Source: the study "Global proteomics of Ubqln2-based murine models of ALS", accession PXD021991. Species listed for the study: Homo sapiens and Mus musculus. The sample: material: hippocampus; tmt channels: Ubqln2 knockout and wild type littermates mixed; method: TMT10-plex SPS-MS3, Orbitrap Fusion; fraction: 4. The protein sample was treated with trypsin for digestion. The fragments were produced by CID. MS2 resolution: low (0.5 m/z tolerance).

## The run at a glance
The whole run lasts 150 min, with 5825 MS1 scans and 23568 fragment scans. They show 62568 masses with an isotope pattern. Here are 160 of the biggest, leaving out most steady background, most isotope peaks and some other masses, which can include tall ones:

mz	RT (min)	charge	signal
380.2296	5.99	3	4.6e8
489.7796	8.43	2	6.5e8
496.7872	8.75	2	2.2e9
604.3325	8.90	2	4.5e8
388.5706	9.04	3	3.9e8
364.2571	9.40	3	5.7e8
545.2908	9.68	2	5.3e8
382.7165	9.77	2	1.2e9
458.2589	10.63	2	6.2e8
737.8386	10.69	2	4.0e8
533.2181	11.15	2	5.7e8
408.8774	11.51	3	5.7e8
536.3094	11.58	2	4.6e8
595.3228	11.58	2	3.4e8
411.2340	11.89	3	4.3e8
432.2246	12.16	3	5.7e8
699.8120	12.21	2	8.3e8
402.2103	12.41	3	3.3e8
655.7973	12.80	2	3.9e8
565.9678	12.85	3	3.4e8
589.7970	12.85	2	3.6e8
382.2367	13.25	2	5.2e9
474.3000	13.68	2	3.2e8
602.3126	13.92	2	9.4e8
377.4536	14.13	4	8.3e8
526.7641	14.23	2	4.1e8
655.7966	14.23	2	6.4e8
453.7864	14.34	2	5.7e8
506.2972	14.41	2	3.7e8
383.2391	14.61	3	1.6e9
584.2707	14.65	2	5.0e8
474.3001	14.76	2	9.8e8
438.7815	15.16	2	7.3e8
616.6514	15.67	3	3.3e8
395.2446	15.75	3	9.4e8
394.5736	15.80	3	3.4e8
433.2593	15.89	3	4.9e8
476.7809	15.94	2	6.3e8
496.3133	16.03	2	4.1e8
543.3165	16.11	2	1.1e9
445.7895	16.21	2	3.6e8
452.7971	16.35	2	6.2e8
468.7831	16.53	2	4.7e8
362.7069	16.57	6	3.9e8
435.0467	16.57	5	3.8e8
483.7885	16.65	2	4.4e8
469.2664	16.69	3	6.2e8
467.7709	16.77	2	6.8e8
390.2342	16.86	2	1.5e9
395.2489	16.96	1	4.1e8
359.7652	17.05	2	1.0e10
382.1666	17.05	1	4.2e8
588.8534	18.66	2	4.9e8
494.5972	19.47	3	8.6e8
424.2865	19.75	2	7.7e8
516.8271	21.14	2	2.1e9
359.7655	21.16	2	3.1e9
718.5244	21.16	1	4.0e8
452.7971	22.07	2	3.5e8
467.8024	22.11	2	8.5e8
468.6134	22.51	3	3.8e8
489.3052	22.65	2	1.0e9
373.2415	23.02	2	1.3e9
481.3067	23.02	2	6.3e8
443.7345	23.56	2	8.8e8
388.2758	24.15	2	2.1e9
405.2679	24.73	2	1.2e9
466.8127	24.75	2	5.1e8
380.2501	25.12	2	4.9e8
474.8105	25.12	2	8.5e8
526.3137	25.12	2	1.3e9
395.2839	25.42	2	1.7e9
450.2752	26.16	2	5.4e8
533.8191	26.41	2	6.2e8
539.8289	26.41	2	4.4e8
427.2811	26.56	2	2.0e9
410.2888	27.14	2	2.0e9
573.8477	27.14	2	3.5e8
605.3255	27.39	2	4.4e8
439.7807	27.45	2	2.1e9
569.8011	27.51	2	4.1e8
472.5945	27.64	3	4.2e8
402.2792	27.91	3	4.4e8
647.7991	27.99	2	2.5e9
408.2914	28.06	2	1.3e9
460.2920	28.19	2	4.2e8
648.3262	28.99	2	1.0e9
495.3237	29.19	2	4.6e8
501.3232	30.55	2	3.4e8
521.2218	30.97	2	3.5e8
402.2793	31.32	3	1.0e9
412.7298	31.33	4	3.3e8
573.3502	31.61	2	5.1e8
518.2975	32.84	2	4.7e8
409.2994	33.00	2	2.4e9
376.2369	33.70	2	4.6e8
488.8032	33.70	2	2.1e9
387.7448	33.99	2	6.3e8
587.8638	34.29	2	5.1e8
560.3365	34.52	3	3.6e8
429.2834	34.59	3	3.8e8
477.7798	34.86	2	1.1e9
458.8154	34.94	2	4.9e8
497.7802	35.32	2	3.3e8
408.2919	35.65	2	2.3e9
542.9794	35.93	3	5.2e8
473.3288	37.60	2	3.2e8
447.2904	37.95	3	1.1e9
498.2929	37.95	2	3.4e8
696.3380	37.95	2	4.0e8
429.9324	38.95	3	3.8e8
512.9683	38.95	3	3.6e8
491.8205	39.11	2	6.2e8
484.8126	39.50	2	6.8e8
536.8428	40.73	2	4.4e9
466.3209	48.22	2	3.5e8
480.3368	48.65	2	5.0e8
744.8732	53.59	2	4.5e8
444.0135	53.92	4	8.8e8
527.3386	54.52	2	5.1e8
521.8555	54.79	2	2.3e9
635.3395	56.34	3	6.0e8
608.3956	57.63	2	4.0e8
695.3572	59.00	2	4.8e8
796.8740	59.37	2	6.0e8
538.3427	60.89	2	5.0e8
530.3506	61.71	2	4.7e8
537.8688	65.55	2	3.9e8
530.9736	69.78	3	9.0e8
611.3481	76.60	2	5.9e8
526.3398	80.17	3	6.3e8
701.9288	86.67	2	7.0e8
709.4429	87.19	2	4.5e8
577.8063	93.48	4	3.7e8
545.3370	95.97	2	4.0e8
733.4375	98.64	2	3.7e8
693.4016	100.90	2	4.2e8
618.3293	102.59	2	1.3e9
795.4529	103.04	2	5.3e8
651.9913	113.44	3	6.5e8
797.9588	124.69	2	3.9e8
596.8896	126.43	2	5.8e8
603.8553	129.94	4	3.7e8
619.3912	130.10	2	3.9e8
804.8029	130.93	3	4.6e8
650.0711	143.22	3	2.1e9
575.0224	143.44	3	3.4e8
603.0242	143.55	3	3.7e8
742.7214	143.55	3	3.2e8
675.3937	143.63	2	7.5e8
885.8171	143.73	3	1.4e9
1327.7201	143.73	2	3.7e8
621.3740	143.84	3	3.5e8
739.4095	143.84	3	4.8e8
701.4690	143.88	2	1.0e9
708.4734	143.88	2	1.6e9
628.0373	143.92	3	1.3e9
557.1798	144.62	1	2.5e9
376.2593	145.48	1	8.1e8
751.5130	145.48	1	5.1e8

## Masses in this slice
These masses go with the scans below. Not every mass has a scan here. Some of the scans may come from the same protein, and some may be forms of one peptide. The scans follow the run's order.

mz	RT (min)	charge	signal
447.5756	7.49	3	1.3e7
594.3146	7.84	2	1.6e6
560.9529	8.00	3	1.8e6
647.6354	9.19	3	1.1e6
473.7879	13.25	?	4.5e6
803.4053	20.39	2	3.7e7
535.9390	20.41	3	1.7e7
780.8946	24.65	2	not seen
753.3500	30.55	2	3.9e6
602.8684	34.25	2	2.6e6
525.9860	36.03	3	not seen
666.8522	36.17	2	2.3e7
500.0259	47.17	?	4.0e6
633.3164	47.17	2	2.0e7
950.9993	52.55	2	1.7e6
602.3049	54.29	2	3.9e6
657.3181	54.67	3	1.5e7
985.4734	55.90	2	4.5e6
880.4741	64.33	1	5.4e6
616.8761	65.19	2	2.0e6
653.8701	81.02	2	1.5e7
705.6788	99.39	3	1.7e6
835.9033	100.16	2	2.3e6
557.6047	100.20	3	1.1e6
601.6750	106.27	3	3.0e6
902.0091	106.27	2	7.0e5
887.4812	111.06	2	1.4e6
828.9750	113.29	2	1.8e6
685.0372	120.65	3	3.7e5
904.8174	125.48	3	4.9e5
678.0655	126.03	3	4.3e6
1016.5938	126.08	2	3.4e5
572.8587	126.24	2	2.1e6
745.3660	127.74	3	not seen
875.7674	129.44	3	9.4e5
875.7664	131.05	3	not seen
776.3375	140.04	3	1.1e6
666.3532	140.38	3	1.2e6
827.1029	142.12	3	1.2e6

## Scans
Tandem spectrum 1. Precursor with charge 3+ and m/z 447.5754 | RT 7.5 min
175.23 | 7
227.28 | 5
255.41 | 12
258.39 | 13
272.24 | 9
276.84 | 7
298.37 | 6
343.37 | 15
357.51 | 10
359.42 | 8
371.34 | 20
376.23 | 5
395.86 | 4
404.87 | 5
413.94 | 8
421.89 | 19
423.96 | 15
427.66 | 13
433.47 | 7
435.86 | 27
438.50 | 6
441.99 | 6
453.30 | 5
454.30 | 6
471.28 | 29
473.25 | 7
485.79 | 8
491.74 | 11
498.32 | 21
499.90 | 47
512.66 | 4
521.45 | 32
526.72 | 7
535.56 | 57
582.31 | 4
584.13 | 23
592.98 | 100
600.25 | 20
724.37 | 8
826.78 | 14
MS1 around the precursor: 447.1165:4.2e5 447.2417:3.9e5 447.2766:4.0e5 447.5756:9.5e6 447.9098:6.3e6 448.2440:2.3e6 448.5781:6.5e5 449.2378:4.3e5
Assignments: 175.23 -> y1, 272.24 -> y2, 343.37 -> y3, 471.28 -> y4, 600.25 -> y5, 413.94 -> y7^2+, 359.42 -> b1, 258.39 -> b2^2+, 371.34 -> b4^2+, 435.86 -> b5^2+, 499.90 -> b6^2+, 535.56 -> b7^2+, 584.13 -> b8^2+, 454.30 -> y4-NH3, 404.87 -> y7-H2O^2+, 498.32 -> b2-NH3
Peptide call: [TMT6plex]-ERPEEQAPR
Estimated probability: 0.99
Next best: none
From: Ryanodine receptor 2 (Ryr2, E9Q401)

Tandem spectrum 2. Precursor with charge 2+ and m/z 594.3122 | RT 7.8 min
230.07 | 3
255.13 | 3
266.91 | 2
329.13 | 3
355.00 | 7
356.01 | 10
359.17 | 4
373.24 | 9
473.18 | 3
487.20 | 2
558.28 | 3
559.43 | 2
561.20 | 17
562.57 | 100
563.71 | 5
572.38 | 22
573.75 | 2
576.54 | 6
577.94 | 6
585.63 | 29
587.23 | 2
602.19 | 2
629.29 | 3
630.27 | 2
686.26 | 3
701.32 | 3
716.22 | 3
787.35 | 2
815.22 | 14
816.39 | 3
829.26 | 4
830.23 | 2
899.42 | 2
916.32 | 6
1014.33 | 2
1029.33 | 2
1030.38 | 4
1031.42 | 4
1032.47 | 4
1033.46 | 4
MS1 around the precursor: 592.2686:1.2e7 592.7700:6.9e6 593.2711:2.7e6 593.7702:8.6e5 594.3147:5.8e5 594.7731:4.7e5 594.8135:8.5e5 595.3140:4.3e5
Assignments: 373.24 -> y3, 701.32 -> y7, 829.26 -> y8, 359.17 -> b1, 487.20 -> b2, 558.28 -> b3, 629.29 -> b4, 686.26 -> b5, 815.22 -> b6, 916.32 -> b7, 255.13 -> y2-NH3, 356.01 -> y3-NH3, 899.42 -> b7-NH3, 816.39 -> b6 iso1, 830.23 -> y8 iso1
Peptide call: [TMT6plex]-EQAAGETPR
Estimated probability: 0.99
Next best: none
From: SH2 domain-containing protein 3C (Sh2d3c, Q9QZS8)

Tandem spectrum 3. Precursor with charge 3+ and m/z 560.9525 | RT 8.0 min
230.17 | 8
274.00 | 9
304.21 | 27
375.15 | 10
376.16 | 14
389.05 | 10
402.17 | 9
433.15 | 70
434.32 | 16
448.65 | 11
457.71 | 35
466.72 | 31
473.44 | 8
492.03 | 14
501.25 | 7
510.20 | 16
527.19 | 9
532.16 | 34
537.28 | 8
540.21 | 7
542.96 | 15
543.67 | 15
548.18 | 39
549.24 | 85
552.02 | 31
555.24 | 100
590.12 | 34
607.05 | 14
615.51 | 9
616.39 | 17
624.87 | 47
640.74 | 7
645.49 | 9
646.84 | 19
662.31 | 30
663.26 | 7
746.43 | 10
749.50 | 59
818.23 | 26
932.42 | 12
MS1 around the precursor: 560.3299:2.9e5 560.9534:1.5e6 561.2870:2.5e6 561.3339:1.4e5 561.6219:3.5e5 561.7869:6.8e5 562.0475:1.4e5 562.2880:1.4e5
Assignments: 376.16 -> y1, 433.15 -> y2, 548.18 -> y3, 662.31 -> y4, 749.50 -> y5, 375.15 -> y5^2+, 646.84 -> y8^2+, 274.00 -> b3, 389.05 -> b4, 746.43 -> b5, 402.17 -> b6^2+, 932.42 -> b7, 466.72 -> b7^2+, 510.20 -> b8^2+, 624.87 -> b10^2+, 457.71 -> b7-H2O^2+, 501.25 -> b8-H2O^2+, 555.24 -> parent-H2O^3+, 434.32 -> y2 iso1, 663.26 -> y4 iso1
Peptide call: TGDDK[TMT6plex]GESNDGK[TMT6plex]
Estimated probability: 0.99
Next best: none
From: Tyrosine-protein phosphatase non-receptor type 11 (Ptpn11, P35235)

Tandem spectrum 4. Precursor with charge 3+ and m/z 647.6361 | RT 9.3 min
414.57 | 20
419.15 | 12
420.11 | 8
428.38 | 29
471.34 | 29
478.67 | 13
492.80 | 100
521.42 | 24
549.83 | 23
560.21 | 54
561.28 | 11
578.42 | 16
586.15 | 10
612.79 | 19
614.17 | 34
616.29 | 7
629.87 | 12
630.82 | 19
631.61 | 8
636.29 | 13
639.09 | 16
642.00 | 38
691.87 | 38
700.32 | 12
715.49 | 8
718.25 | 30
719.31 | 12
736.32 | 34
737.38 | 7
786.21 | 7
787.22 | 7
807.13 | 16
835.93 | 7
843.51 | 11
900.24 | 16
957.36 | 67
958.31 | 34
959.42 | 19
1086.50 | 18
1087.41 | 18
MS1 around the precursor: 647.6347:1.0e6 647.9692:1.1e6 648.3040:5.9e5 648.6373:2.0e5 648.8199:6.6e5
Assignments: 471.34 -> y5, 586.15 -> y6, 715.49 -> y7, 786.21 -> y8, 843.51 -> y9, 900.24 -> y10, 957.36 -> y11, 1086.50 -> y12, 560.21 -> b4, 718.25 -> b6, 428.38 -> b7^2+, 492.80 -> b8^2+, 521.42 -> b9^2+, 549.83 -> b10^2+, 578.42 -> b11^2+, 614.17 -> b12^2+, 736.32 -> b14^2+, 807.13 -> b16^2+, 700.32 -> b6-H2O, 642.00 -> parent-H2O^3+, 561.28 -> b4 iso1, 719.31 -> b6 iso1, 958.31 -> y11 iso1
Peptide call: [TMT6plex]-SAGDASHEGGGAEDAAGPR
Estimated probability: 0.99
Next best: none
From: Formin-2 (Fmn2, Q9JL04)

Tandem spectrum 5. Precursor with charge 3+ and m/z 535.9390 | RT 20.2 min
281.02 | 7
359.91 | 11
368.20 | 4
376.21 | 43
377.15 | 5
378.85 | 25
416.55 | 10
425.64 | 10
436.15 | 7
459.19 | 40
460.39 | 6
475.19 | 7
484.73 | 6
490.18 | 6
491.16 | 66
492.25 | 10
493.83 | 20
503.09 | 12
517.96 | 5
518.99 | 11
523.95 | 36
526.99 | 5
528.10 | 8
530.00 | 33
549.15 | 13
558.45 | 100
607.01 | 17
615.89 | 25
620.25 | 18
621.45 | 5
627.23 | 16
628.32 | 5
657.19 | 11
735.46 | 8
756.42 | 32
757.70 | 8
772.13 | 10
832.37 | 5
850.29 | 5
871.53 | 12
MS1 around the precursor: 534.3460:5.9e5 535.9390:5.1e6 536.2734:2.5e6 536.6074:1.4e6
Assignments: 376.21 -> y1, 491.16 -> y2, 620.25 -> y3, 735.46 -> y4, 368.20 -> y4^2+, 850.29 -> y5, 425.64 -> y5^2+, 490.18 -> y6^2+, 459.19 -> b3, 627.23 -> b5, 756.42 -> b6, 378.85 -> b6^2+, 871.53 -> b7, 436.15 -> b7^2+, 493.83 -> b8^2+, 558.45 -> b9^2+, 832.37 -> y5-H2O, 484.73 -> b8-H2O^2+, 549.15 -> b9-H2O^2+, 615.89 -> b10^2+ or y9-H2O^2+, 530.00 -> parent-H2O^3+, 377.15 -> y1 iso1, 492.25 -> y2 iso1, 621.45 -> y3 iso1, 628.32 -> b5 iso1
Peptide call: [TMT6plex]-GATPAEDDEDK[TMT6plex]
Estimated probability: 0.99
Next best: none
From: Isoform 3 of Elongation factor 1-delta (Eef1d, P57776-3) (or a close relative)

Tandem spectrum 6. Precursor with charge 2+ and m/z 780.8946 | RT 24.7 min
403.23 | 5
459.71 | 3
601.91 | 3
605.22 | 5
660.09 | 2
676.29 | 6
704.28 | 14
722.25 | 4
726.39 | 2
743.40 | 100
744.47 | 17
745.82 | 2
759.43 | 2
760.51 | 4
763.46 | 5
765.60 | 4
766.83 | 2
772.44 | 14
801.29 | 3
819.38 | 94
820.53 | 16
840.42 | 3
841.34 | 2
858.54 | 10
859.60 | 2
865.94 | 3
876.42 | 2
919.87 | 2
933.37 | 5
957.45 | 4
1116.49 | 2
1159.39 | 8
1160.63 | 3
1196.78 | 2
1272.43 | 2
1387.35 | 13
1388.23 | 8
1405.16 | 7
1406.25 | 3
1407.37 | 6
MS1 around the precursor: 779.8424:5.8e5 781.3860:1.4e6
Assignments: 403.23 -> y3, 743.40 -> y7, 605.22 -> b4, 704.28 -> b5, 726.39 -> y7-NH3, 840.42 -> y8-NH3, 801.29 -> b6-NH3, 858.54 -> b7-NH3, 676.29 -> a5, 744.47 -> y7 iso1, 859.60 -> b7-NH3 iso1
Peptide call: [TMT6plex]-SSSNVNGGPELDR
Estimated probability: 0.90
Next best: none
From: Serine/threonine-protein kinase DCLK2 (Dclk2, Q6PGN3)

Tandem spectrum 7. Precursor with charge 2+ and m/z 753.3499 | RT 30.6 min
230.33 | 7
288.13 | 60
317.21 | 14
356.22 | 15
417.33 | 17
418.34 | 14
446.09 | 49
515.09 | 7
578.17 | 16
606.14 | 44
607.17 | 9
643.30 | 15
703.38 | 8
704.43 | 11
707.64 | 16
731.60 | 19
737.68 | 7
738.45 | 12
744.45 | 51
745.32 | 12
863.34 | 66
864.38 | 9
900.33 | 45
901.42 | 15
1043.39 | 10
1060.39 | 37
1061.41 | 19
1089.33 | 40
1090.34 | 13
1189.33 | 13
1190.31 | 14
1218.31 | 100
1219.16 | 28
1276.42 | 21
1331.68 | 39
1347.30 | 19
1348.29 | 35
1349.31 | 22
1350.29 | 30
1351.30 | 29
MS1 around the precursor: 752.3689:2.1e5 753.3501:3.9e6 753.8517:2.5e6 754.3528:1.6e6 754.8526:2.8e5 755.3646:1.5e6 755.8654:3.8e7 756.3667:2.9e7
Assignments: 288.13 -> y2, 417.33 -> y3, 643.30 -> y5, 900.33 -> y7, 1060.39 -> y8, 1189.33 -> y9, 317.21 -> b1, 446.09 -> b2, 606.14 -> b3, 703.38 -> b4, 863.34 -> b5, 1089.33 -> b7, 1218.31 -> b8, 1331.68 -> b9, 1043.39 -> y8-NH3, 578.17 -> a3, 744.45 -> parent-H2O^2+, 607.17 -> b3 iso1, 864.38 -> b5 iso1, 901.42 -> y7 iso1, 1061.41 -> y8 iso1, 1090.34 -> b7 iso1, 1219.16 -> b8 iso1
Peptide call: [TMT6plex]-SEC[Carbamidomethyl]PC[Carbamidomethyl]PEEIR
Estimated probability: 0.99
Next best: none
From: Ryanodine receptor 2 (Ryr2, E9Q401)

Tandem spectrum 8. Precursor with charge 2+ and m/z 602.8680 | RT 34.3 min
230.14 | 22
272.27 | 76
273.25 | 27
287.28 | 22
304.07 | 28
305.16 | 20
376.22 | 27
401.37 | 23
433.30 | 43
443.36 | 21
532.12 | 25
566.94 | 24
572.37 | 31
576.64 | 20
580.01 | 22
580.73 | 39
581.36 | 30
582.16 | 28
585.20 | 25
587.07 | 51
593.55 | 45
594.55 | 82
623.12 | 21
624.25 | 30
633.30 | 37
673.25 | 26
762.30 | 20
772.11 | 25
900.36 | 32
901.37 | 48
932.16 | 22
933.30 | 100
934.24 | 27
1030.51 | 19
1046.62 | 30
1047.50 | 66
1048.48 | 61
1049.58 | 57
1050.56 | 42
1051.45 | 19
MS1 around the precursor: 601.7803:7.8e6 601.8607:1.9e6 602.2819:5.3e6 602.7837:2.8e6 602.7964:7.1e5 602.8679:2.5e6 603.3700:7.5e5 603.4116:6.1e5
Assignments: 376.22 -> y1, 433.30 -> y2, 532.12 -> y3, 633.30 -> y4, 762.30 -> y5, 287.28 -> b1, 443.36 -> b3, 572.37 -> b4, 673.25 -> b5, 593.55 -> parent-H2O^2+
Peptide call: [TMT6plex]-GGVETVGK[TMT6plex]
Estimated probability: 0.99
Next best: none
From: Serine/threonine-protein kinase ULK1 (Ulk1, O70405)

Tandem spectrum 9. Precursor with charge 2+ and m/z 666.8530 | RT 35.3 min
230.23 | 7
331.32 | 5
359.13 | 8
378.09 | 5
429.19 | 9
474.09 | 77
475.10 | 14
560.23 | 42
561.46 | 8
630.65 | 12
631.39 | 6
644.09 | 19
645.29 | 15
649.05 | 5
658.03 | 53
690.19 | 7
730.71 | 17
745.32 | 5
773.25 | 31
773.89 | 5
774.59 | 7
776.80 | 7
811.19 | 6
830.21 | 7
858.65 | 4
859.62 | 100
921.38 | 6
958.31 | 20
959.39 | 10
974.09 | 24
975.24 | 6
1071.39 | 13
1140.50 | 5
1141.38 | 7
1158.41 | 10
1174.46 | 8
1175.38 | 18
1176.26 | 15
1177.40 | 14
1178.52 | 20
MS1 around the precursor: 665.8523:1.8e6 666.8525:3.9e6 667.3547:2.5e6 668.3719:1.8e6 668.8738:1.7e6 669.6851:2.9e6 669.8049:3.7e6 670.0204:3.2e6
Assignments: 560.23 -> y5, 859.62 -> y8, 974.09 -> y9, 359.13 -> b1, 474.09 -> b2, 644.09 -> b4, 773.25 -> b5, 830.21 -> b6, 958.31 -> b7, 1071.39 -> b8, 1158.41 -> b9, 1140.50 -> b9-H2O, 1141.38 -> b9-NH3, 745.32 -> a5, 658.03 -> parent-H2O^2+, 475.10 -> b2 iso1, 959.39 -> b7 iso1, 975.24 -> y9 iso1
Peptide call: [TMT6plex]-EDGLEGQISR
Estimated probability: 0.99
Next best: none
From: N-terminal EF-hand calcium-binding protein 2 (Necab2, Q91ZP9)

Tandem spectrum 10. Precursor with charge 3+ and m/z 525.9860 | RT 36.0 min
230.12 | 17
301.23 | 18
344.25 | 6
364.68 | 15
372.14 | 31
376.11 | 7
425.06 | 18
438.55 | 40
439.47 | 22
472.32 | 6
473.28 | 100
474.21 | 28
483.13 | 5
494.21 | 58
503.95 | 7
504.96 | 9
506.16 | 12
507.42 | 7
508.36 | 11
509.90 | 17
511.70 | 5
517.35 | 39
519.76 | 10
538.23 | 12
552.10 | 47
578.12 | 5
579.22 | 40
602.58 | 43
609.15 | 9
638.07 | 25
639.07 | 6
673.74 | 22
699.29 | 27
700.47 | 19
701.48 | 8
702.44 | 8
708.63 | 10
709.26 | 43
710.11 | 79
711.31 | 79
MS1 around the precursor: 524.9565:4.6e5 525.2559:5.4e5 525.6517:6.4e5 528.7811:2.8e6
Assignments: 376.11 -> y1, 473.28 -> y2, 699.29 -> y4, 602.58 -> y9^2+, 638.07 -> y10^2+, 301.23 -> b1, 372.14 -> b2, 438.55 -> b7^2+, 552.10 -> b9^2+, 508.36 -> b4-H2O, 344.25 -> a2, 519.76 -> parent-H2O^3+, 474.21 -> y2 iso1
Peptide call: [TMT6plex]-AAPGPPRPEPK[TMT6plex] via the M+1 peak
Estimated probability: 0.98
Next best: none
From: Inactive tyrosine-protein kinase PRAG1 (Prag1, Q571I4)

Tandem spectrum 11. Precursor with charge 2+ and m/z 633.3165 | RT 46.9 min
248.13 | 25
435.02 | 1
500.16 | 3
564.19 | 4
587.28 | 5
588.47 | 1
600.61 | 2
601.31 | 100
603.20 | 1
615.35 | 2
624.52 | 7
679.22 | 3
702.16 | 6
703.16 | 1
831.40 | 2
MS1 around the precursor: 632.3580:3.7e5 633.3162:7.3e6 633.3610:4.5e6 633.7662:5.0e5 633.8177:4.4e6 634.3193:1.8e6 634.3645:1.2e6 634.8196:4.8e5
Assignments: 435.02 -> y3, 564.19 -> y4, 679.22 -> y5, 587.28 -> b3, 702.16 -> b4, 831.40 -> b5, 624.52 -> parent-H2O^2+, 588.47 -> b3 iso1, 703.16 -> b4 iso1
Peptide call: [TMT6plex]-ELDDELM[Oxidation]R
Estimated probability: 0.90
Next best: none
From: Ketimine reductase mu-crystallin (Crym, O54983)

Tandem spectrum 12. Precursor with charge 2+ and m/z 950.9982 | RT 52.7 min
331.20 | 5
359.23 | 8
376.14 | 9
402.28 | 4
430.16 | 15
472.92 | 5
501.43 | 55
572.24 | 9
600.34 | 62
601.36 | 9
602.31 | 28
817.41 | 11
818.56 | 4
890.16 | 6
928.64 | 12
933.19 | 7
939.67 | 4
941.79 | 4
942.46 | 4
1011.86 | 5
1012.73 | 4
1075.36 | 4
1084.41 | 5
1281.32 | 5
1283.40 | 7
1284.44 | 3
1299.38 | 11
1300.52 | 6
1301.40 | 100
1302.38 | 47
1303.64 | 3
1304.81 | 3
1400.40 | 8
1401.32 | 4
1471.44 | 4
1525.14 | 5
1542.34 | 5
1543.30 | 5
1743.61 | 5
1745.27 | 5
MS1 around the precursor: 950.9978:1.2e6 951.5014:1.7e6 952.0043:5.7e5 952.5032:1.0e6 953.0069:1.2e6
Assignments: 376.14 -> y1, 602.31 -> y3, 817.41 -> y6, 1075.36 -> y8, 1301.40 -> y10, 1400.40 -> y11, 359.23 -> b1, 430.16 -> b2, 501.43 -> b3, 600.34 -> b4, 1084.41 -> b8, 1299.38 -> b11, 1283.40 -> y10-H2O, 331.20 -> a1, 402.28 -> a2, 572.24 -> a4, 941.79 -> parent-H2O^2+, 601.36 -> b4 iso1, 818.56 -> y6 iso1, 1300.52 -> b11 iso1, 1302.38 -> y10 iso1, 1401.32 -> y11 iso1
Peptide call: [TMT6plex]-EAAVPEEEGGTPEK[TMT6plex]
Estimated probability: 0.99
Next best: none
From: Ryanodine receptor 2 (Ryr2, E9Q401)

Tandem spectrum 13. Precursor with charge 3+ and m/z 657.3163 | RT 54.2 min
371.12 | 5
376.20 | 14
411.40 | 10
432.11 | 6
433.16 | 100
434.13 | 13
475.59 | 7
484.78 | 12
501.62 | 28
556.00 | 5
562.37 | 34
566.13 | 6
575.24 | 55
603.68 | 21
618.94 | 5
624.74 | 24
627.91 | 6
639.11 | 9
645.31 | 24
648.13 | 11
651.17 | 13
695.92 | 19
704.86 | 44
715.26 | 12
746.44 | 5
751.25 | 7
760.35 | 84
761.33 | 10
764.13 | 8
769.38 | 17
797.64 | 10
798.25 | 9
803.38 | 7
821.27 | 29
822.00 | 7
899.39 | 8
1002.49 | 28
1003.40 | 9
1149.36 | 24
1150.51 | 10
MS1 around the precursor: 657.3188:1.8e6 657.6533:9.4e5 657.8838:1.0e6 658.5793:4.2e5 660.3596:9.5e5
Assignments: 376.20 -> y1, 433.16 -> y2, 562.37 -> y3, 764.13 -> y5, 821.27 -> y6, 411.40 -> y6^2+, 484.78 -> y7^2+, 432.11 -> b2, 715.26 -> b5, 1002.49 -> b8, 501.62 -> b8^2+, 1149.36 -> b9, 575.24 -> b9^2+, 603.68 -> b10^2+, 704.86 -> b12^2+, 769.38 -> b13^2+, 797.64 -> b14^2+, 746.44 -> y5-H2O, 803.38 -> y6-H2O, 475.59 -> y7-H2O^2+, 566.13 -> b9-H2O^2+, 695.92 -> b12-H2O^2+, 760.35 -> b13-H2O^2+, 434.13 -> y2 iso1, 1003.40 -> b8 iso1, 1150.51 -> b9 iso1
Peptide call: [TMT6plex]-DSPGETDAFGN[Deamidated]SEGK[TMT6plex]
Estimated probability: 0.95
Next best: none
From: Glutaminase kidney isoform, mitochondrial (Gls, D3Z7P3)

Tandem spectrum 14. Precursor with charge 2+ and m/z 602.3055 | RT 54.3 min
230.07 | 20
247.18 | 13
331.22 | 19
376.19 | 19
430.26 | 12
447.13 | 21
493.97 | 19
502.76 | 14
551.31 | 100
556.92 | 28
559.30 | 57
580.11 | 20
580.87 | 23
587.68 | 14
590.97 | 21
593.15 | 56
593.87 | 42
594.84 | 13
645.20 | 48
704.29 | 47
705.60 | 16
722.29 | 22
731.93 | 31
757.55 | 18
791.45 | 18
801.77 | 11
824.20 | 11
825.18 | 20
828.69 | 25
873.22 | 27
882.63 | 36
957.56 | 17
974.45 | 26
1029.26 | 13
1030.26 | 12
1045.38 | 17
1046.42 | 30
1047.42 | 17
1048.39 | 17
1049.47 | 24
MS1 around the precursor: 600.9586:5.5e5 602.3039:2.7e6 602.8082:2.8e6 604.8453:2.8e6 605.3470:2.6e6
Assignments: 645.20 -> y4, 873.22 -> y6, 331.22 -> b1, 430.26 -> b2, 559.30 -> b3, 722.29 -> b4, 1029.26 -> b6, 704.29 -> b4-H2O, 593.15 -> parent-H2O^2+
Peptide call: [TMT6plex]-TVEYC[Carbamidomethyl]FR
Estimated probability: 0.99
Next best: none
From: Zinc finger with KRAB and SCAN domains 16 (Zkscan16, A2ALW2)

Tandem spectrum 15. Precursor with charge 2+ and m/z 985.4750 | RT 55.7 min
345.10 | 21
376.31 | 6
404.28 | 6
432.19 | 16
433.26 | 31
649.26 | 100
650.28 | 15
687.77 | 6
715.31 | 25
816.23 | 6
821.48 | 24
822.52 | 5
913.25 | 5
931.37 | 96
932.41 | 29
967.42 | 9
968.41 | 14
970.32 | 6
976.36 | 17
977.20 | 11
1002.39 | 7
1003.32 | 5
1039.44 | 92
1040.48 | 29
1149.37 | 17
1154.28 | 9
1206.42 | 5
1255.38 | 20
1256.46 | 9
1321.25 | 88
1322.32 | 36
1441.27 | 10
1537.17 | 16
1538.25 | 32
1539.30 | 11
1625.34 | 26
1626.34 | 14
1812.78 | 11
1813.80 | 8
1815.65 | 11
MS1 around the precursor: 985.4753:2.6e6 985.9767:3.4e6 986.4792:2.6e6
Same neutral mass as scan 13, at another charge, but 2 min later. Recurring here: that scan's b2, b5, b8, b9, y1, y2 and y6.
Assignments: 376.31 -> y1, 433.26 -> y2, 649.26 -> y4, 821.48 -> y6, 968.41 -> y7, 1039.44 -> y8, 1154.28 -> y9, 1255.38 -> y10, 1441.27 -> y12, 1538.25 -> y13, 345.10 -> b1, 432.19 -> b2, 715.31 -> b5, 816.23 -> b6, 931.37 -> b7, 1002.39 -> b8, 1149.37 -> b9, 1206.42 -> b10, 1321.25 -> b11, 913.25 -> b7-H2O, 404.28 -> a2, 976.36 -> parent-H2O^2+, 650.28 -> y4 iso1, 822.52 -> y6 iso1, 932.41 -> b7 iso1, 1003.32 -> b8 iso1, 1040.48 -> y8 iso1, 1256.46 -> y10 iso1, 1322.32 -> b11 iso1, 1539.30 -> y13 iso1
Peptide call: [TMT6plex]-DSPGETDAFGN[Deamidated]SEGK[TMT6plex]
Estimated probability: 0.98
Next best: none
From: Glutaminase kidney isoform, mitochondrial (Gls, D3Z7P3)

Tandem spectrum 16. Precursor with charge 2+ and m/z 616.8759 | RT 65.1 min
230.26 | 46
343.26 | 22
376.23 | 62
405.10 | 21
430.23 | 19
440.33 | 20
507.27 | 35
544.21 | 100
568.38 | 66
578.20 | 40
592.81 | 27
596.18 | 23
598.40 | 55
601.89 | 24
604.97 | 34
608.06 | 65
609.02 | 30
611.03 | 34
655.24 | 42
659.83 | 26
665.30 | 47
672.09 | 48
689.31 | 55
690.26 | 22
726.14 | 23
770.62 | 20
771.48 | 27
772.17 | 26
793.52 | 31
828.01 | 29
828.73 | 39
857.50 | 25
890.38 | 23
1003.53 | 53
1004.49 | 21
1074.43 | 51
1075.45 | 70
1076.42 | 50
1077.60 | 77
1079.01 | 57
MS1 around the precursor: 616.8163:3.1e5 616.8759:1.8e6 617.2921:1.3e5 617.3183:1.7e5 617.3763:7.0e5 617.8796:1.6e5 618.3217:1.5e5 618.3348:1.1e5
Assignments: 376.23 -> y1, 544.21 -> y3, 672.09 -> y4, 890.38 -> y6, 343.26 -> b1, 430.23 -> b2, 689.31 -> b4, 857.50 -> b6, 608.06 -> parent-H2O^2+, 690.26 -> b4 iso1
Peptide call: [TMT6plex]-LSMQPAK[TMT6plex]
Estimated probability: 0.80
Next best: none
From: Isoform 2 of Nuclear receptor coactivator 1 (Ncoa1, P70365-2) (or a close relative), if the peptide is right

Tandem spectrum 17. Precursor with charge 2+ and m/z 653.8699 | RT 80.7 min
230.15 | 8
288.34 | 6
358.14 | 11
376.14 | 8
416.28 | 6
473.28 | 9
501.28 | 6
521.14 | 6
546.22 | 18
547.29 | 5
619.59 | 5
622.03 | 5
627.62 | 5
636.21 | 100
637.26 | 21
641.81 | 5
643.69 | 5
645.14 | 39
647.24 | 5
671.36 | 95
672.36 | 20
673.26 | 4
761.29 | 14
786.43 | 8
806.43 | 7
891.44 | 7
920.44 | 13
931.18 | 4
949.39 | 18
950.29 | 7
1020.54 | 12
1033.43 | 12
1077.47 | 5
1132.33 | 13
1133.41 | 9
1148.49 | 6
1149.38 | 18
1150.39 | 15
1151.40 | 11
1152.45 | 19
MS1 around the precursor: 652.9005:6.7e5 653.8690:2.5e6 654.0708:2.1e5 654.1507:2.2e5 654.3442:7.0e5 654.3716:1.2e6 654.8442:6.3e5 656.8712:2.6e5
Assignments: 501.28 -> y5, 671.36 -> y7, 786.43 -> y8, 949.39 -> y9, 358.14 -> b1, 521.14 -> b2, 636.21 -> b3, 806.43 -> b5, 920.44 -> b7, 1033.43 -> b8, 645.14 -> parent-H2O^2+, 637.26 -> b3 iso1, 672.36 -> y7 iso1, 950.29 -> y9 iso1
Peptide call: [TMT6plex]-QYDGIGGLVR
Estimated probability: 0.99
Next best: none
From: Ryanodine receptor 2 (Ryr2, E9Q401)

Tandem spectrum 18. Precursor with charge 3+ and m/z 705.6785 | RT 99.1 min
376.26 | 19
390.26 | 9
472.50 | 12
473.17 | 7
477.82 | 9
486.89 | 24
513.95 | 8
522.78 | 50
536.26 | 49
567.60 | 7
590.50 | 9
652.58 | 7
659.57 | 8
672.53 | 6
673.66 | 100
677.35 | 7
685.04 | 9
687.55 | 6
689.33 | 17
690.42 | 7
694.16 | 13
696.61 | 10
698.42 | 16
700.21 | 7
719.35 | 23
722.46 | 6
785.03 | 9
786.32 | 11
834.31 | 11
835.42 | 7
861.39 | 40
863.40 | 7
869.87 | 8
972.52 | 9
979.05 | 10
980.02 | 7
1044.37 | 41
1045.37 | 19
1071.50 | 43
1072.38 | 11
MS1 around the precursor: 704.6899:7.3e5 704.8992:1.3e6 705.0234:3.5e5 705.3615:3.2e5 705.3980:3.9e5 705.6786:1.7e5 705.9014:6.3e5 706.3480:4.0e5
Assignments: 390.26 -> y3, 590.50 -> y5, 719.35 -> y6, 1044.37 -> y9, 522.78 -> y9^2+, 786.32 -> b6, 972.52 -> b7, 486.89 -> b7^2+, 1071.50 -> b8, 536.26 -> b8^2+, 863.40 -> b14^2+, 513.95 -> y9-H2O^2+, 1045.37 -> y9 iso1, 1072.38 -> b8 iso1
Peptide call: [TMT6plex]-GSPGEEWVPEVEEASQR
Estimated probability: 0.90
Next best: none
From: Formin-2 (Fmn2, Q9JL04)

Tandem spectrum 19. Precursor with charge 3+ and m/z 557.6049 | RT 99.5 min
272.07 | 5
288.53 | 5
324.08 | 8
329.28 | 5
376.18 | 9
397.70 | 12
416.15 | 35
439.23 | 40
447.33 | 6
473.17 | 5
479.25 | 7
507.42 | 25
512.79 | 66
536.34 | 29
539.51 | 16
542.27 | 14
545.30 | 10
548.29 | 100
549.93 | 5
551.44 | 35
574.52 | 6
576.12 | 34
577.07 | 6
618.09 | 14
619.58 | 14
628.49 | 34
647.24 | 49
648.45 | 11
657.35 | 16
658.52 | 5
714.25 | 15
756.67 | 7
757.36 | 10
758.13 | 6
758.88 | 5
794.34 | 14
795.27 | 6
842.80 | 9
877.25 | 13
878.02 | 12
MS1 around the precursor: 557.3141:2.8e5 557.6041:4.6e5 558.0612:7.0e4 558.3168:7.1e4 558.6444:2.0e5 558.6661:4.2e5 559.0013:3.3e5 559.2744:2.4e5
Assignments: 416.15 -> y4, 576.12 -> y5, 288.53 -> y5^2+, 647.24 -> y6, 324.08 -> y6^2+, 794.34 -> y7, 397.70 -> y7^2+, 479.25 -> y8^2+, 536.34 -> y9^2+, 714.25 -> b4, 877.25 -> b5, 439.23 -> b5^2+, 512.79 -> b6^2+, 548.29 -> b7^2+, 628.49 -> b8^2+, 551.44 -> parent-H2O^3+, 577.07 -> y5 iso1, 795.27 -> y7 iso1
Peptide call: [TMT6plex]-C[Carbamidomethyl]PLNYFAC[Carbamidomethyl]PSGR
Estimated probability: 0.99
Next best: none
From: Prolow-density lipoprotein receptor-related protein 1 (Lrp1, Q91ZX7)

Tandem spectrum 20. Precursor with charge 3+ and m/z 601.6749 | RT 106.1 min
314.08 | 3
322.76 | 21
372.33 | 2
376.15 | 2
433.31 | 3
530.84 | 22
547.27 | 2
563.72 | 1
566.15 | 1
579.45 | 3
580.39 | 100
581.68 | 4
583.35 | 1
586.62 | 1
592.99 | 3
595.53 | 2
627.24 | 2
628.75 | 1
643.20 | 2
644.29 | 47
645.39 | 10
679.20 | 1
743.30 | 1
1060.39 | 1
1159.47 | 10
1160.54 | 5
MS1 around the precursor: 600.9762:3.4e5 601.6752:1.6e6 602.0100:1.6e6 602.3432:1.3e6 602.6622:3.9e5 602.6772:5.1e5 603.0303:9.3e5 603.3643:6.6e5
Assignments: 433.31 -> y2, 644.29 -> y4, 322.76 -> y4^2+, 530.84 -> b7^2+, 1159.47 -> b8, 580.39 -> b8^2+, 645.39 -> y4 iso1, 1160.54 -> b8 iso1
Peptide call: [TMT6plex]-QTEMVELVPNGK[TMT6plex]
Estimated probability: 0.90
Next best: none
From: Sodium-coupled neutral amino acid transporter 3 (Slc38a3, Q9DCP2)

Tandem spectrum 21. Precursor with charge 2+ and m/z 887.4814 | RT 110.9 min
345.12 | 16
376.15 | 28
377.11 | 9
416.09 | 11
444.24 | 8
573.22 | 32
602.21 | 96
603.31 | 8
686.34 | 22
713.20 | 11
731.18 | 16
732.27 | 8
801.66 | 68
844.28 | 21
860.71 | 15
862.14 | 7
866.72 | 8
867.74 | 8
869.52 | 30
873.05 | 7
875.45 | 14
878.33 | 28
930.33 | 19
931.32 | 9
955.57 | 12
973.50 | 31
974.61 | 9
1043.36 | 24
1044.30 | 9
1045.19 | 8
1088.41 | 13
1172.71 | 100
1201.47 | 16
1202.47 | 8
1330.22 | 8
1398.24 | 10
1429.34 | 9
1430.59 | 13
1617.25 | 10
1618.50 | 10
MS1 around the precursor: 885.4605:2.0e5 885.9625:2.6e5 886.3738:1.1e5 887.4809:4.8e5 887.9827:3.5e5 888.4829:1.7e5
Assignments: 376.15 -> y1, 602.21 -> y3, 731.18 -> y4, 844.28 -> y5, 973.50 -> y6, 1088.41 -> y7, 1201.47 -> y8, 345.12 -> b1, 444.24 -> b2, 573.22 -> b3, 686.34 -> b4, 930.33 -> b6, 1043.36 -> b7, 1172.71 -> b8, 713.20 -> y4-H2O, 416.09 -> a2, 878.33 -> parent-H2O^2+, 377.11 -> y1 iso1, 603.31 -> y3 iso1, 732.27 -> y4 iso1, 931.32 -> b6 iso1, 974.61 -> y6 iso1, 1044.30 -> b7 iso1, 1202.47 -> y8 iso1
Peptide call: [TMT6plex]-DVELN[Deamidated]ELEPEK[TMT6plex]
Estimated probability: 0.99
Next best: none
From: Amino acid transporter heavy chain SLC3A2 (Slc3a2, P10852)

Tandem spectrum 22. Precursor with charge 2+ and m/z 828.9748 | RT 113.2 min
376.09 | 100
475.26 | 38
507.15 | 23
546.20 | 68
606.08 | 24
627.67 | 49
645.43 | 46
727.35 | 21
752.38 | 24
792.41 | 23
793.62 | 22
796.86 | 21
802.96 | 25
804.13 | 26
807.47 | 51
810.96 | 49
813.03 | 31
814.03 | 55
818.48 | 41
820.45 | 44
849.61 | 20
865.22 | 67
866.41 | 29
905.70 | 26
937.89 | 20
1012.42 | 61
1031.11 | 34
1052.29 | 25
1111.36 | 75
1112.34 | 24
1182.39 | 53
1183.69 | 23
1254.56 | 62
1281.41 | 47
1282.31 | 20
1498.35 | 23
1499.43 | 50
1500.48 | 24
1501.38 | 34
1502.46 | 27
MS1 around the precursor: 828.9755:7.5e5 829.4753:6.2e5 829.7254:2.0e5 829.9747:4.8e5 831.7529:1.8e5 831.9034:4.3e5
Assignments: 475.26 -> y2, 546.20 -> y3, 645.43 -> y4, 792.41 -> y5, 905.70 -> y6, 627.67 -> y9^2+, 752.38 -> b5, 865.22 -> b6, 1012.42 -> b7, 1111.36 -> b8, 1182.39 -> b9, 1281.41 -> b10, 376.09 -> y1 or a2, 866.41 -> b6 iso1, 1112.34 -> b8 iso1, 1282.31 -> b10 iso1
Peptide call: [TMT6plex]-SSSTC[Carbamidomethyl]LFVAVK[TMT6plex]
Estimated probability: 0.99
Next best: none
From: Serine/threonine-protein kinase MRCK beta (Cdc42bpb, Q7TT50)

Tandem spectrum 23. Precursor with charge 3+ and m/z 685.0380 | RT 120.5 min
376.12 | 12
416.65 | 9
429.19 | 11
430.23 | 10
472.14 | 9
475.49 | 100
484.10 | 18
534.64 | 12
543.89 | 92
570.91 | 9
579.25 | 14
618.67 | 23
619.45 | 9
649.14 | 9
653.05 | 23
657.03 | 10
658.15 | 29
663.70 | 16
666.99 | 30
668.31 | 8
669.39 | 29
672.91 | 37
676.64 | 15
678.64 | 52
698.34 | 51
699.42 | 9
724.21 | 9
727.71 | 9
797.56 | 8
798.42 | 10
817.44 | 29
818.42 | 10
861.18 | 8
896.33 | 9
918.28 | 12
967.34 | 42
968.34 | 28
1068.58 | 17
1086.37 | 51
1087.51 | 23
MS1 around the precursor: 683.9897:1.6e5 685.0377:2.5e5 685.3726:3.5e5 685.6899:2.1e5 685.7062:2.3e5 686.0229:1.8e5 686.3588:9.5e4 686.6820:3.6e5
Assignments: 817.44 -> y7, 918.28 -> y8, 1086.37 -> y10, 543.89 -> y10^2+, 579.25 -> y11^2+, 678.64 -> y13^2+, 472.14 -> b2, 698.34 -> b4, 896.33 -> b6, 967.34 -> b7, 618.67 -> b10^2+, 666.99 -> b11^2+, 669.39 -> y13-H2O^2+, 699.42 -> b4 iso1, 818.42 -> y7 iso1, 968.34 -> b7 iso1, 1087.51 -> y10 iso1
Peptide call: [TMT6plex]-NQPEPTAPATPMTSLLR
Estimated probability: 0.90
Next best: none
From: Sodium- and chloride-dependent GABA transporter 2 (Slc6a13, P31649)

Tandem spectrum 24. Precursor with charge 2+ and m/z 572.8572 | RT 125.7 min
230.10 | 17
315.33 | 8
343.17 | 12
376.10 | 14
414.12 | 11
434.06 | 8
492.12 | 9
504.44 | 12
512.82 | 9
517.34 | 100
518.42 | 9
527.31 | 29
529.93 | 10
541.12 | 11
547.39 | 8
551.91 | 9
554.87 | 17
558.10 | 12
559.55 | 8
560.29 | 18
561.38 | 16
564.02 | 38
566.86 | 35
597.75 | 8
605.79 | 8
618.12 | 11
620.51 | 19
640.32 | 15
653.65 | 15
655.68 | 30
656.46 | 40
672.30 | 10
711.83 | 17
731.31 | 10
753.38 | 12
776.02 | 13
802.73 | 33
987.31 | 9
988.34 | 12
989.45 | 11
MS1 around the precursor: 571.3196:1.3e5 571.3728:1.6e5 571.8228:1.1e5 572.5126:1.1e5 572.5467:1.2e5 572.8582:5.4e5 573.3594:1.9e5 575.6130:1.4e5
Assignments: 618.12 -> y5, 731.31 -> y6, 343.17 -> b1, 414.12 -> b2, 527.31 -> b3, 640.32 -> b4, 753.38 -> b5, 564.02 -> parent-H2O^2+
Peptide call: [TMT6plex]-IAILLC[Carbamidomethyl]GR
Estimated probability: 0.99
Next best: none
From: Serine/threonine-protein kinase MRCK beta (Cdc42bpb, Q7TT50)

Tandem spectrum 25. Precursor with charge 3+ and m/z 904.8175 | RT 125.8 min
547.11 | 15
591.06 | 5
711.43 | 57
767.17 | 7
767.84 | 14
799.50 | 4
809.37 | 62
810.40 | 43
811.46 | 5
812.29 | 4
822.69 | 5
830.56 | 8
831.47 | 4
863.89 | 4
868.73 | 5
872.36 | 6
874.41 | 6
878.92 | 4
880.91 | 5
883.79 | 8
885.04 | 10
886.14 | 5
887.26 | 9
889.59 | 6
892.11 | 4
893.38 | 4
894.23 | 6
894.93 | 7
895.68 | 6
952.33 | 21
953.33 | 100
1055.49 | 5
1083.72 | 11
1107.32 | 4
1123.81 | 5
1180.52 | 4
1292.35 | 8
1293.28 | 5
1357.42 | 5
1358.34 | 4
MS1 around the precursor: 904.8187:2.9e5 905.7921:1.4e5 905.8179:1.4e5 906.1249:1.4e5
Assignments: nothing assigned
Peptide call: none found

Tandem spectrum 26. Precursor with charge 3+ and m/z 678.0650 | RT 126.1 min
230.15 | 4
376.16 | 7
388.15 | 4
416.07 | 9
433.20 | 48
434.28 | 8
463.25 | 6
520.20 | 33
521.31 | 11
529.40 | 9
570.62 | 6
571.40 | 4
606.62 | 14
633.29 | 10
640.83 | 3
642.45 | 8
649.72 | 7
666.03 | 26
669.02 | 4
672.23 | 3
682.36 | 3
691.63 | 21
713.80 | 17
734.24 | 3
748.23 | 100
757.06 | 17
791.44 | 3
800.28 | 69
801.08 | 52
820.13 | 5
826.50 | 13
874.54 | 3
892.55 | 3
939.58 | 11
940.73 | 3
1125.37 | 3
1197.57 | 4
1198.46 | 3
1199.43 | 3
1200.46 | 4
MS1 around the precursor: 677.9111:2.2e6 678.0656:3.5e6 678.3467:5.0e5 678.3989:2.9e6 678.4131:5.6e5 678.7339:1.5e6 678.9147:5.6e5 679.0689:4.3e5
Assignments: 376.16 -> y1, 433.20 -> y2, 520.20 -> y3, 633.29 -> y4, 734.24 -> y5, 892.55 -> y7, 606.62 -> b11^2+, 649.72 -> b12^2+, 757.06 -> b14^2+, 416.07 -> y2-NH3, 682.36 -> b5-NH3, 640.83 -> b12-H2O^2+, 791.44 -> b15-H2O^2+, 800.28 -> b6 or b15^2+, 434.28 -> y2 iso1
Peptide call: [TMT6plex]-GVNQATAAVVASTISGK[TMT6plex]
Estimated probability: 0.90
Next best: none
From: Huntingtin-interacting protein 1 (Hip1, Q8VD75)

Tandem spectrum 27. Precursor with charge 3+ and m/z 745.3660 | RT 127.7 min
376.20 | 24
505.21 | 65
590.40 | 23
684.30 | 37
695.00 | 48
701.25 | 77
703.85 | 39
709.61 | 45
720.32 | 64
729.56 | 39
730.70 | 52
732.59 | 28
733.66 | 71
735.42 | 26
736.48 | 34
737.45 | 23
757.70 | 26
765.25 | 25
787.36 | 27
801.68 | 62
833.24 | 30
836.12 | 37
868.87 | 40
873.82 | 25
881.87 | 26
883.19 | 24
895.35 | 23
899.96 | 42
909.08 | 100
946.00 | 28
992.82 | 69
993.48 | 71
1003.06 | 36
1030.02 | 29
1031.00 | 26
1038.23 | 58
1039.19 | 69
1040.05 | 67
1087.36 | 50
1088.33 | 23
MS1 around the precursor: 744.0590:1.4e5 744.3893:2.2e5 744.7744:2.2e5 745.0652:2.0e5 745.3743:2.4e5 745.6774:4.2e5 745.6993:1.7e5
Assignments: 505.21 -> y4, 720.32 -> y6, 833.24 -> y7, 881.87 -> y15^2+, 1087.36 -> b7, 701.25 -> b10^2+, 757.70 -> b11^2+, 801.68 -> b12^2+, 909.08 -> b14^2+, 899.96 -> b14-H2O^2+, 1088.33 -> b7 iso1
Peptide call: [TMT6plex]-IEEEEEVGQELSQSWGR
Estimated probability: 0.90
Next best: none
From: Inactive tyrosine-protein kinase PRAG1 (Prag1, Q571I4)

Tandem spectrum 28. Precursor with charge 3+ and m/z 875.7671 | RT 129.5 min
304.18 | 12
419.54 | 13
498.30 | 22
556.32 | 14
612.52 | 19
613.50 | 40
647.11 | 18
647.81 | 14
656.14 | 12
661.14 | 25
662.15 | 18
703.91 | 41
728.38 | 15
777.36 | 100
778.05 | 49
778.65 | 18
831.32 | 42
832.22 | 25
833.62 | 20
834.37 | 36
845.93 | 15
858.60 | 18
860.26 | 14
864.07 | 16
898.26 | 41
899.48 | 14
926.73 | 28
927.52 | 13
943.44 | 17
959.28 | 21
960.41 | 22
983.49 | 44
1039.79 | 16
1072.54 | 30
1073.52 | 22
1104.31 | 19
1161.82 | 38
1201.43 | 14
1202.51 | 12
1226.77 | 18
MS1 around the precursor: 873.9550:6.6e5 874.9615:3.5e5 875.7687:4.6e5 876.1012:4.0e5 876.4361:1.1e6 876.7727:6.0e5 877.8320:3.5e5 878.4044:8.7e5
Assignments: 304.18 -> y2, 661.14 -> y5, 831.32 -> y7, 959.28 -> y8, 1072.54 -> y9, 1201.43 -> y10, 728.38 -> b5, 656.14 -> b10^2+, 777.36 -> b12^2+, 834.37 -> b13^2+, 898.26 -> b14^2+, 926.73 -> b15^2+, 983.49 -> b16^2+, 1039.79 -> b17^2+, 1104.31 -> b18^2+, 1161.82 -> b19^2+, 703.91 -> b11-H2O^2+, 832.22 -> y7 iso1, 1073.52 -> y9 iso1, 1202.51 -> y10 iso1
Peptide call: [TMT6plex]-ELAGQHEDDSLELQGLLEDER
Estimated probability: 0.99
Next best: none
From: Coiled-coil domain-containing protein 136 (Ccdc136, Q3TVA9)

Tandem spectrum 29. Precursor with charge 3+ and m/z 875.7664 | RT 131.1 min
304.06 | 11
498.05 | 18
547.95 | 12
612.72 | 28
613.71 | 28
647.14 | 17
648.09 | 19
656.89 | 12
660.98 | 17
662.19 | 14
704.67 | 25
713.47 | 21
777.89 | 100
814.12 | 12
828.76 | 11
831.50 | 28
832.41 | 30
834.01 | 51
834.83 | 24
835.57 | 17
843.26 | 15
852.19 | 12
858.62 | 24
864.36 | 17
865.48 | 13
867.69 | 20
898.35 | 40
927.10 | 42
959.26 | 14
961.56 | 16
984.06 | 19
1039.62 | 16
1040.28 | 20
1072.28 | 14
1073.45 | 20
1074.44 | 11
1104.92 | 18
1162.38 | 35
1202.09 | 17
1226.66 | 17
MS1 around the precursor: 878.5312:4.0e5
Same precursor as scan 28, but 2 min later. Shared peaks include that scan's b13^2+, b14^2+, b17^2+, y2, y7 and y8.
Assignments: 304.06 -> y2, 831.50 -> y7, 959.26 -> y8, 498.05 -> b7^2+, 612.72 -> b9^2+, 834.01 -> b13^2+, 898.35 -> b14^2+, 1039.62 -> b17^2+
Peptide call: [TMT6plex]-ELAGQHEDDSLELQGLLEDER
Estimated probability: 0.99
Next best: none
From: Coiled-coil domain-containing protein 136 (Ccdc136, Q3TVA9)

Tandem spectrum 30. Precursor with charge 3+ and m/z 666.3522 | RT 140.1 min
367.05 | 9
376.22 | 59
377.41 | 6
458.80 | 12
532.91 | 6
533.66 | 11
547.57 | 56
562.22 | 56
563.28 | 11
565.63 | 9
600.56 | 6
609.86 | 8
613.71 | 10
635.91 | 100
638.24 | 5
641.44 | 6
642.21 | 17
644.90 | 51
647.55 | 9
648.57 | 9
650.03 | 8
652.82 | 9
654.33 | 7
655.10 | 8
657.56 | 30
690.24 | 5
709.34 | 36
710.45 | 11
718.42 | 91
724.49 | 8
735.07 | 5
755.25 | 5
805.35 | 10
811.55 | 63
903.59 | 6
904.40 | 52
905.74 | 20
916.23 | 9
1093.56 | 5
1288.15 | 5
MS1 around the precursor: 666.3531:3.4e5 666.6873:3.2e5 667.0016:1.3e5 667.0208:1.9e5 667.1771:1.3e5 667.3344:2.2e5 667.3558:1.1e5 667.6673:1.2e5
Assignments: 376.22 -> y1, 562.22 -> y2, 709.34 -> y3, 1093.56 -> y7, 547.57 -> y7^2+, 805.35 -> b5, 904.40 -> b6, 565.63 -> b8^2+, 644.90 -> b10^2+, 718.42 -> b11^2+, 811.55 -> b12^2+, 635.91 -> b10-H2O^2+, 652.82 -> y9-NH3^2+ or y9-H2O^2+, 377.41 -> y1 iso1, 563.28 -> y2 iso1, 710.45 -> y3 iso1
Peptide call: [TMT6plex]-YGEPEVPESAFWK[TMT6plex]
Estimated probability: 0.90
Next best: none
From: Ryanodine receptor 2 (Ryr2, E9Q401)

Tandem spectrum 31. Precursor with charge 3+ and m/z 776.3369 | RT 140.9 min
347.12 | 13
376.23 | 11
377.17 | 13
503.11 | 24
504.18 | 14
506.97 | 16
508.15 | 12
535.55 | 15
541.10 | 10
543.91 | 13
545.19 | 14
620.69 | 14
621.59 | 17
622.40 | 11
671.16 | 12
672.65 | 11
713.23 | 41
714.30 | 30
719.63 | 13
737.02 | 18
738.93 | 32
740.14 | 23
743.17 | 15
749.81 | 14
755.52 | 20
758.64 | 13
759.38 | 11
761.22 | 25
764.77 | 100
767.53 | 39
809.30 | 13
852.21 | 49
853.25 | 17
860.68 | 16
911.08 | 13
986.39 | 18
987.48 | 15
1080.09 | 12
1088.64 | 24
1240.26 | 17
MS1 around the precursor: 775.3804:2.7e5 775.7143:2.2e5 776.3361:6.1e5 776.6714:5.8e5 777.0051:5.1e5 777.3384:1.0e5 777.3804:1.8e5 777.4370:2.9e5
Assignments: 347.12 -> y3, 506.97 -> y4, 737.02 -> y6, 852.21 -> y7, 1080.09 -> y9, 541.10 -> y9^2+, 1240.26 -> y10, 620.69 -> y10^2+, 671.16 -> y11^2+, 764.77 -> y12^2+, 503.11 -> b2, 713.23 -> b4, 986.39 -> b6, 911.08 -> b13^2+, 672.65 -> b9-H2O^2+
Peptide call: [TMT6plex]-C[Carbamidomethyl]IPISWTC[Carbamidomethyl]DLDDDC[Carbamidomethyl]GDR
Estimated probability: 0.99
Next best: none
From: Prolow-density lipoprotein receptor-related protein 1 (Lrp1, Q91ZX7)

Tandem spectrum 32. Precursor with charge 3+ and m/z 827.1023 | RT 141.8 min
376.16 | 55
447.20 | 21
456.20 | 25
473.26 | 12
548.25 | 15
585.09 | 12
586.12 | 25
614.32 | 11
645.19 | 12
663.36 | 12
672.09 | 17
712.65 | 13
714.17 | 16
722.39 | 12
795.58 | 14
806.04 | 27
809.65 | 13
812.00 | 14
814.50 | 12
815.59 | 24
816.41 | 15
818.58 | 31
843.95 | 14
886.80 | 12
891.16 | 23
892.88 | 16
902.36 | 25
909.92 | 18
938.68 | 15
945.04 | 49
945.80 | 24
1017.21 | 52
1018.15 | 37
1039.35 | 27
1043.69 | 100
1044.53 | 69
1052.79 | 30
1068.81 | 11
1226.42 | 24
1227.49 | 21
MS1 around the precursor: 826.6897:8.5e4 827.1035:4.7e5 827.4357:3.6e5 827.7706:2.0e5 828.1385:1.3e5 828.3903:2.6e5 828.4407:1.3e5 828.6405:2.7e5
Assignments: 376.16 -> y1, 447.20 -> y2, 548.25 -> y3, 663.36 -> y4, 891.16 -> y6, 586.12 -> b3, 714.17 -> b4, 1226.42 -> b9, 1017.21 -> b16^2+, 1052.79 -> b17^2+, 645.19 -> y4-H2O, 1043.69 -> b17-H2O^2+, 1227.49 -> b9 iso1
Peptide call: [TMT6plex]-C[Carbamidomethyl]PVQLNEGVSFQDLDTAK[TMT6plex]
Estimated probability: 0.90
Next best: none
From: RAB7A-interacting MON1-CCZ1 complex subunit 1 (Rimoc1, Q8BR90)

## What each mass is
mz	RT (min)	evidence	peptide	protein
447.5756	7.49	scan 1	[TMT6plex]-ERPEEQAPR	Ryr2
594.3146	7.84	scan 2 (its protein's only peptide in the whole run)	[TMT6plex]-EQAAGETPR	Sh2d3c (rests on one peptide)
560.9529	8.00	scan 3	TGDDK[TMT6plex]GESNDGK[TMT6plex]	Ptpn11
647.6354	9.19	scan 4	[TMT6plex]-SAGDASHEGGGAEDAAGPR	Fmn2
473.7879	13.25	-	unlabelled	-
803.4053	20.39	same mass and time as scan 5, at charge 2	[TMT6plex]-GATPAEDDEDK[TMT6plex]	Eef1d (or a close relative)
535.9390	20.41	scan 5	[TMT6plex]-GATPAEDDEDK[TMT6plex]	Eef1d (or a close relative)
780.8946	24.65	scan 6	[TMT6plex]-SSSNVNGGPELDR	Dclk2
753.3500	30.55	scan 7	[TMT6plex]-SEC[Carbamidomethyl]PC[Carbamidomethyl]PEEIR	Ryr2
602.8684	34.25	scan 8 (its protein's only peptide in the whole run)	[TMT6plex]-GGVETVGK[TMT6plex]	Ulk1 (rests on one peptide)
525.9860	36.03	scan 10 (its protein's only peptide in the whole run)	[TMT6plex]-AAPGPPRPEPK[TMT6plex] via the M+1 peak	Prag1 (rests on one peptide)
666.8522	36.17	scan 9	[TMT6plex]-EDGLEGQISR	Necab2
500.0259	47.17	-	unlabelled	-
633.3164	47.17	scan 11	[TMT6plex]-ELDDELM[Oxidation]R	Crym
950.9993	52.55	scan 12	[TMT6plex]-EAAVPEEEGGTPEK[TMT6plex]	Ryr2
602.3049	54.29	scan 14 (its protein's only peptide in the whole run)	[TMT6plex]-TVEYC[Carbamidomethyl]FR	Zkscan16 (rests on one peptide)
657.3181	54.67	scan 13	[TMT6plex]-DSPGETDAFGN[Deamidated]SEGK[TMT6plex]	Gls
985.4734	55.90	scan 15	[TMT6plex]-DSPGETDAFGN[Deamidated]SEGK[TMT6plex]	Gls
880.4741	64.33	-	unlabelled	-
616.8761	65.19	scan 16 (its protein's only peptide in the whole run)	[TMT6plex]-LSMQPAK[TMT6plex] (uncertain)	Ncoa1 (or a close relative), if the peptide is right (rests on one peptide)
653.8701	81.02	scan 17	[TMT6plex]-QYDGIGGLVR	Ryr2
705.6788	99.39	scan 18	[TMT6plex]-GSPGEEWVPEVEEASQR	Fmn2
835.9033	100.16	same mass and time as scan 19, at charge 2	[TMT6plex]-C[Carbamidomethyl]PLNYFAC[Carbamidomethyl]PSGR	Lrp1
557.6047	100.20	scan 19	[TMT6plex]-C[Carbamidomethyl]PLNYFAC[Carbamidomethyl]PSGR	Lrp1
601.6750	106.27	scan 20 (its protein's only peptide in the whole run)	[TMT6plex]-QTEMVELVPNGK[TMT6plex]	Slc38a3 (rests on one peptide)
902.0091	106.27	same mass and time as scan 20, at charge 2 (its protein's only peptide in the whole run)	[TMT6plex]-QTEMVELVPNGK[TMT6plex]	Slc38a3 (rests on one peptide)
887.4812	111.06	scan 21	[TMT6plex]-DVELN[Deamidated]ELEPEK[TMT6plex]	Slc3a2
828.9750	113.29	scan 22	[TMT6plex]-SSSTC[Carbamidomethyl]LFVAVK[TMT6plex]	Cdc42bpb
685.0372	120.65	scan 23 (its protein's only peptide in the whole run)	[TMT6plex]-NQPEPTAPATPMTSLLR	Slc6a13 (rests on one peptide)
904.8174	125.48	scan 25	unlabelled	-
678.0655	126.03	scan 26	[TMT6plex]-GVNQATAAVVASTISGK[TMT6plex]	Hip1
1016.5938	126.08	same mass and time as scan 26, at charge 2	[TMT6plex]-GVNQATAAVVASTISGK[TMT6plex]	Hip1
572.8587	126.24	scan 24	[TMT6plex]-IAILLC[Carbamidomethyl]GR	Cdc42bpb
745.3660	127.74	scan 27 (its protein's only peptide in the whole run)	[TMT6plex]-IEEEEEVGQELSQSWGR	Prag1 (rests on one peptide)
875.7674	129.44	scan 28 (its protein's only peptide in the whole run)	[TMT6plex]-ELAGQHEDDSLELQGLLEDER	Ccdc136 (rests on one peptide)
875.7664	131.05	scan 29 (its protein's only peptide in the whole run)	[TMT6plex]-ELAGQHEDDSLELQGLLEDER	Ccdc136 (rests on one peptide)
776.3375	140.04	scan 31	[TMT6plex]-C[Carbamidomethyl]IPISWTC[Carbamidomethyl]DLDDDC[Carbamidomethyl]GDR	Lrp1
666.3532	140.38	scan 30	[TMT6plex]-YGEPEVPESAFWK[TMT6plex]	Ryr2
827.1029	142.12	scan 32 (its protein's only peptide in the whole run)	[TMT6plex]-C[Carbamidomethyl]PVQLNEGVSFQDLDTAK[TMT6plex]	Rimoc1 (rests on one peptide)

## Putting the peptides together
- Scans 1, 7, 12, 17 and 30: 5 peptides of Ryanodine receptor 2 (Ryr2, E9Q401). These scans cover residues 1854-1867, 1983-1992, 2090-2099, 4223-4231 and 4468-4480 of its 4966 residues.
- Scans 4 and 18: 2 peptides of Formin-2 (Fmn2, Q9JL04). These scans cover residues 11-29 and 338-354 of its 1578 residues.
- Scans 10 and 27: 2 peptides of Inactive tyrosine-protein kinase PRAG1 (Prag1, Q571I4). These scans cover residues 400-410 and 615-631 of its 1373 residues.
- Scans 19 and 31: 2 peptides of Prolow-density lipoprotein receptor-related protein 1 (Lrp1, Q91ZX7). These scans cover residues 949-965 and 2697-2708 of its 4545 residues.
- Scans 22 and 24: 2 peptides of Serine/threonine-protein kinase MRCK beta (Cdc42bpb, Q7TT50). These scans cover residues 1293-1300 and 1341-1351 of its 1713 residues.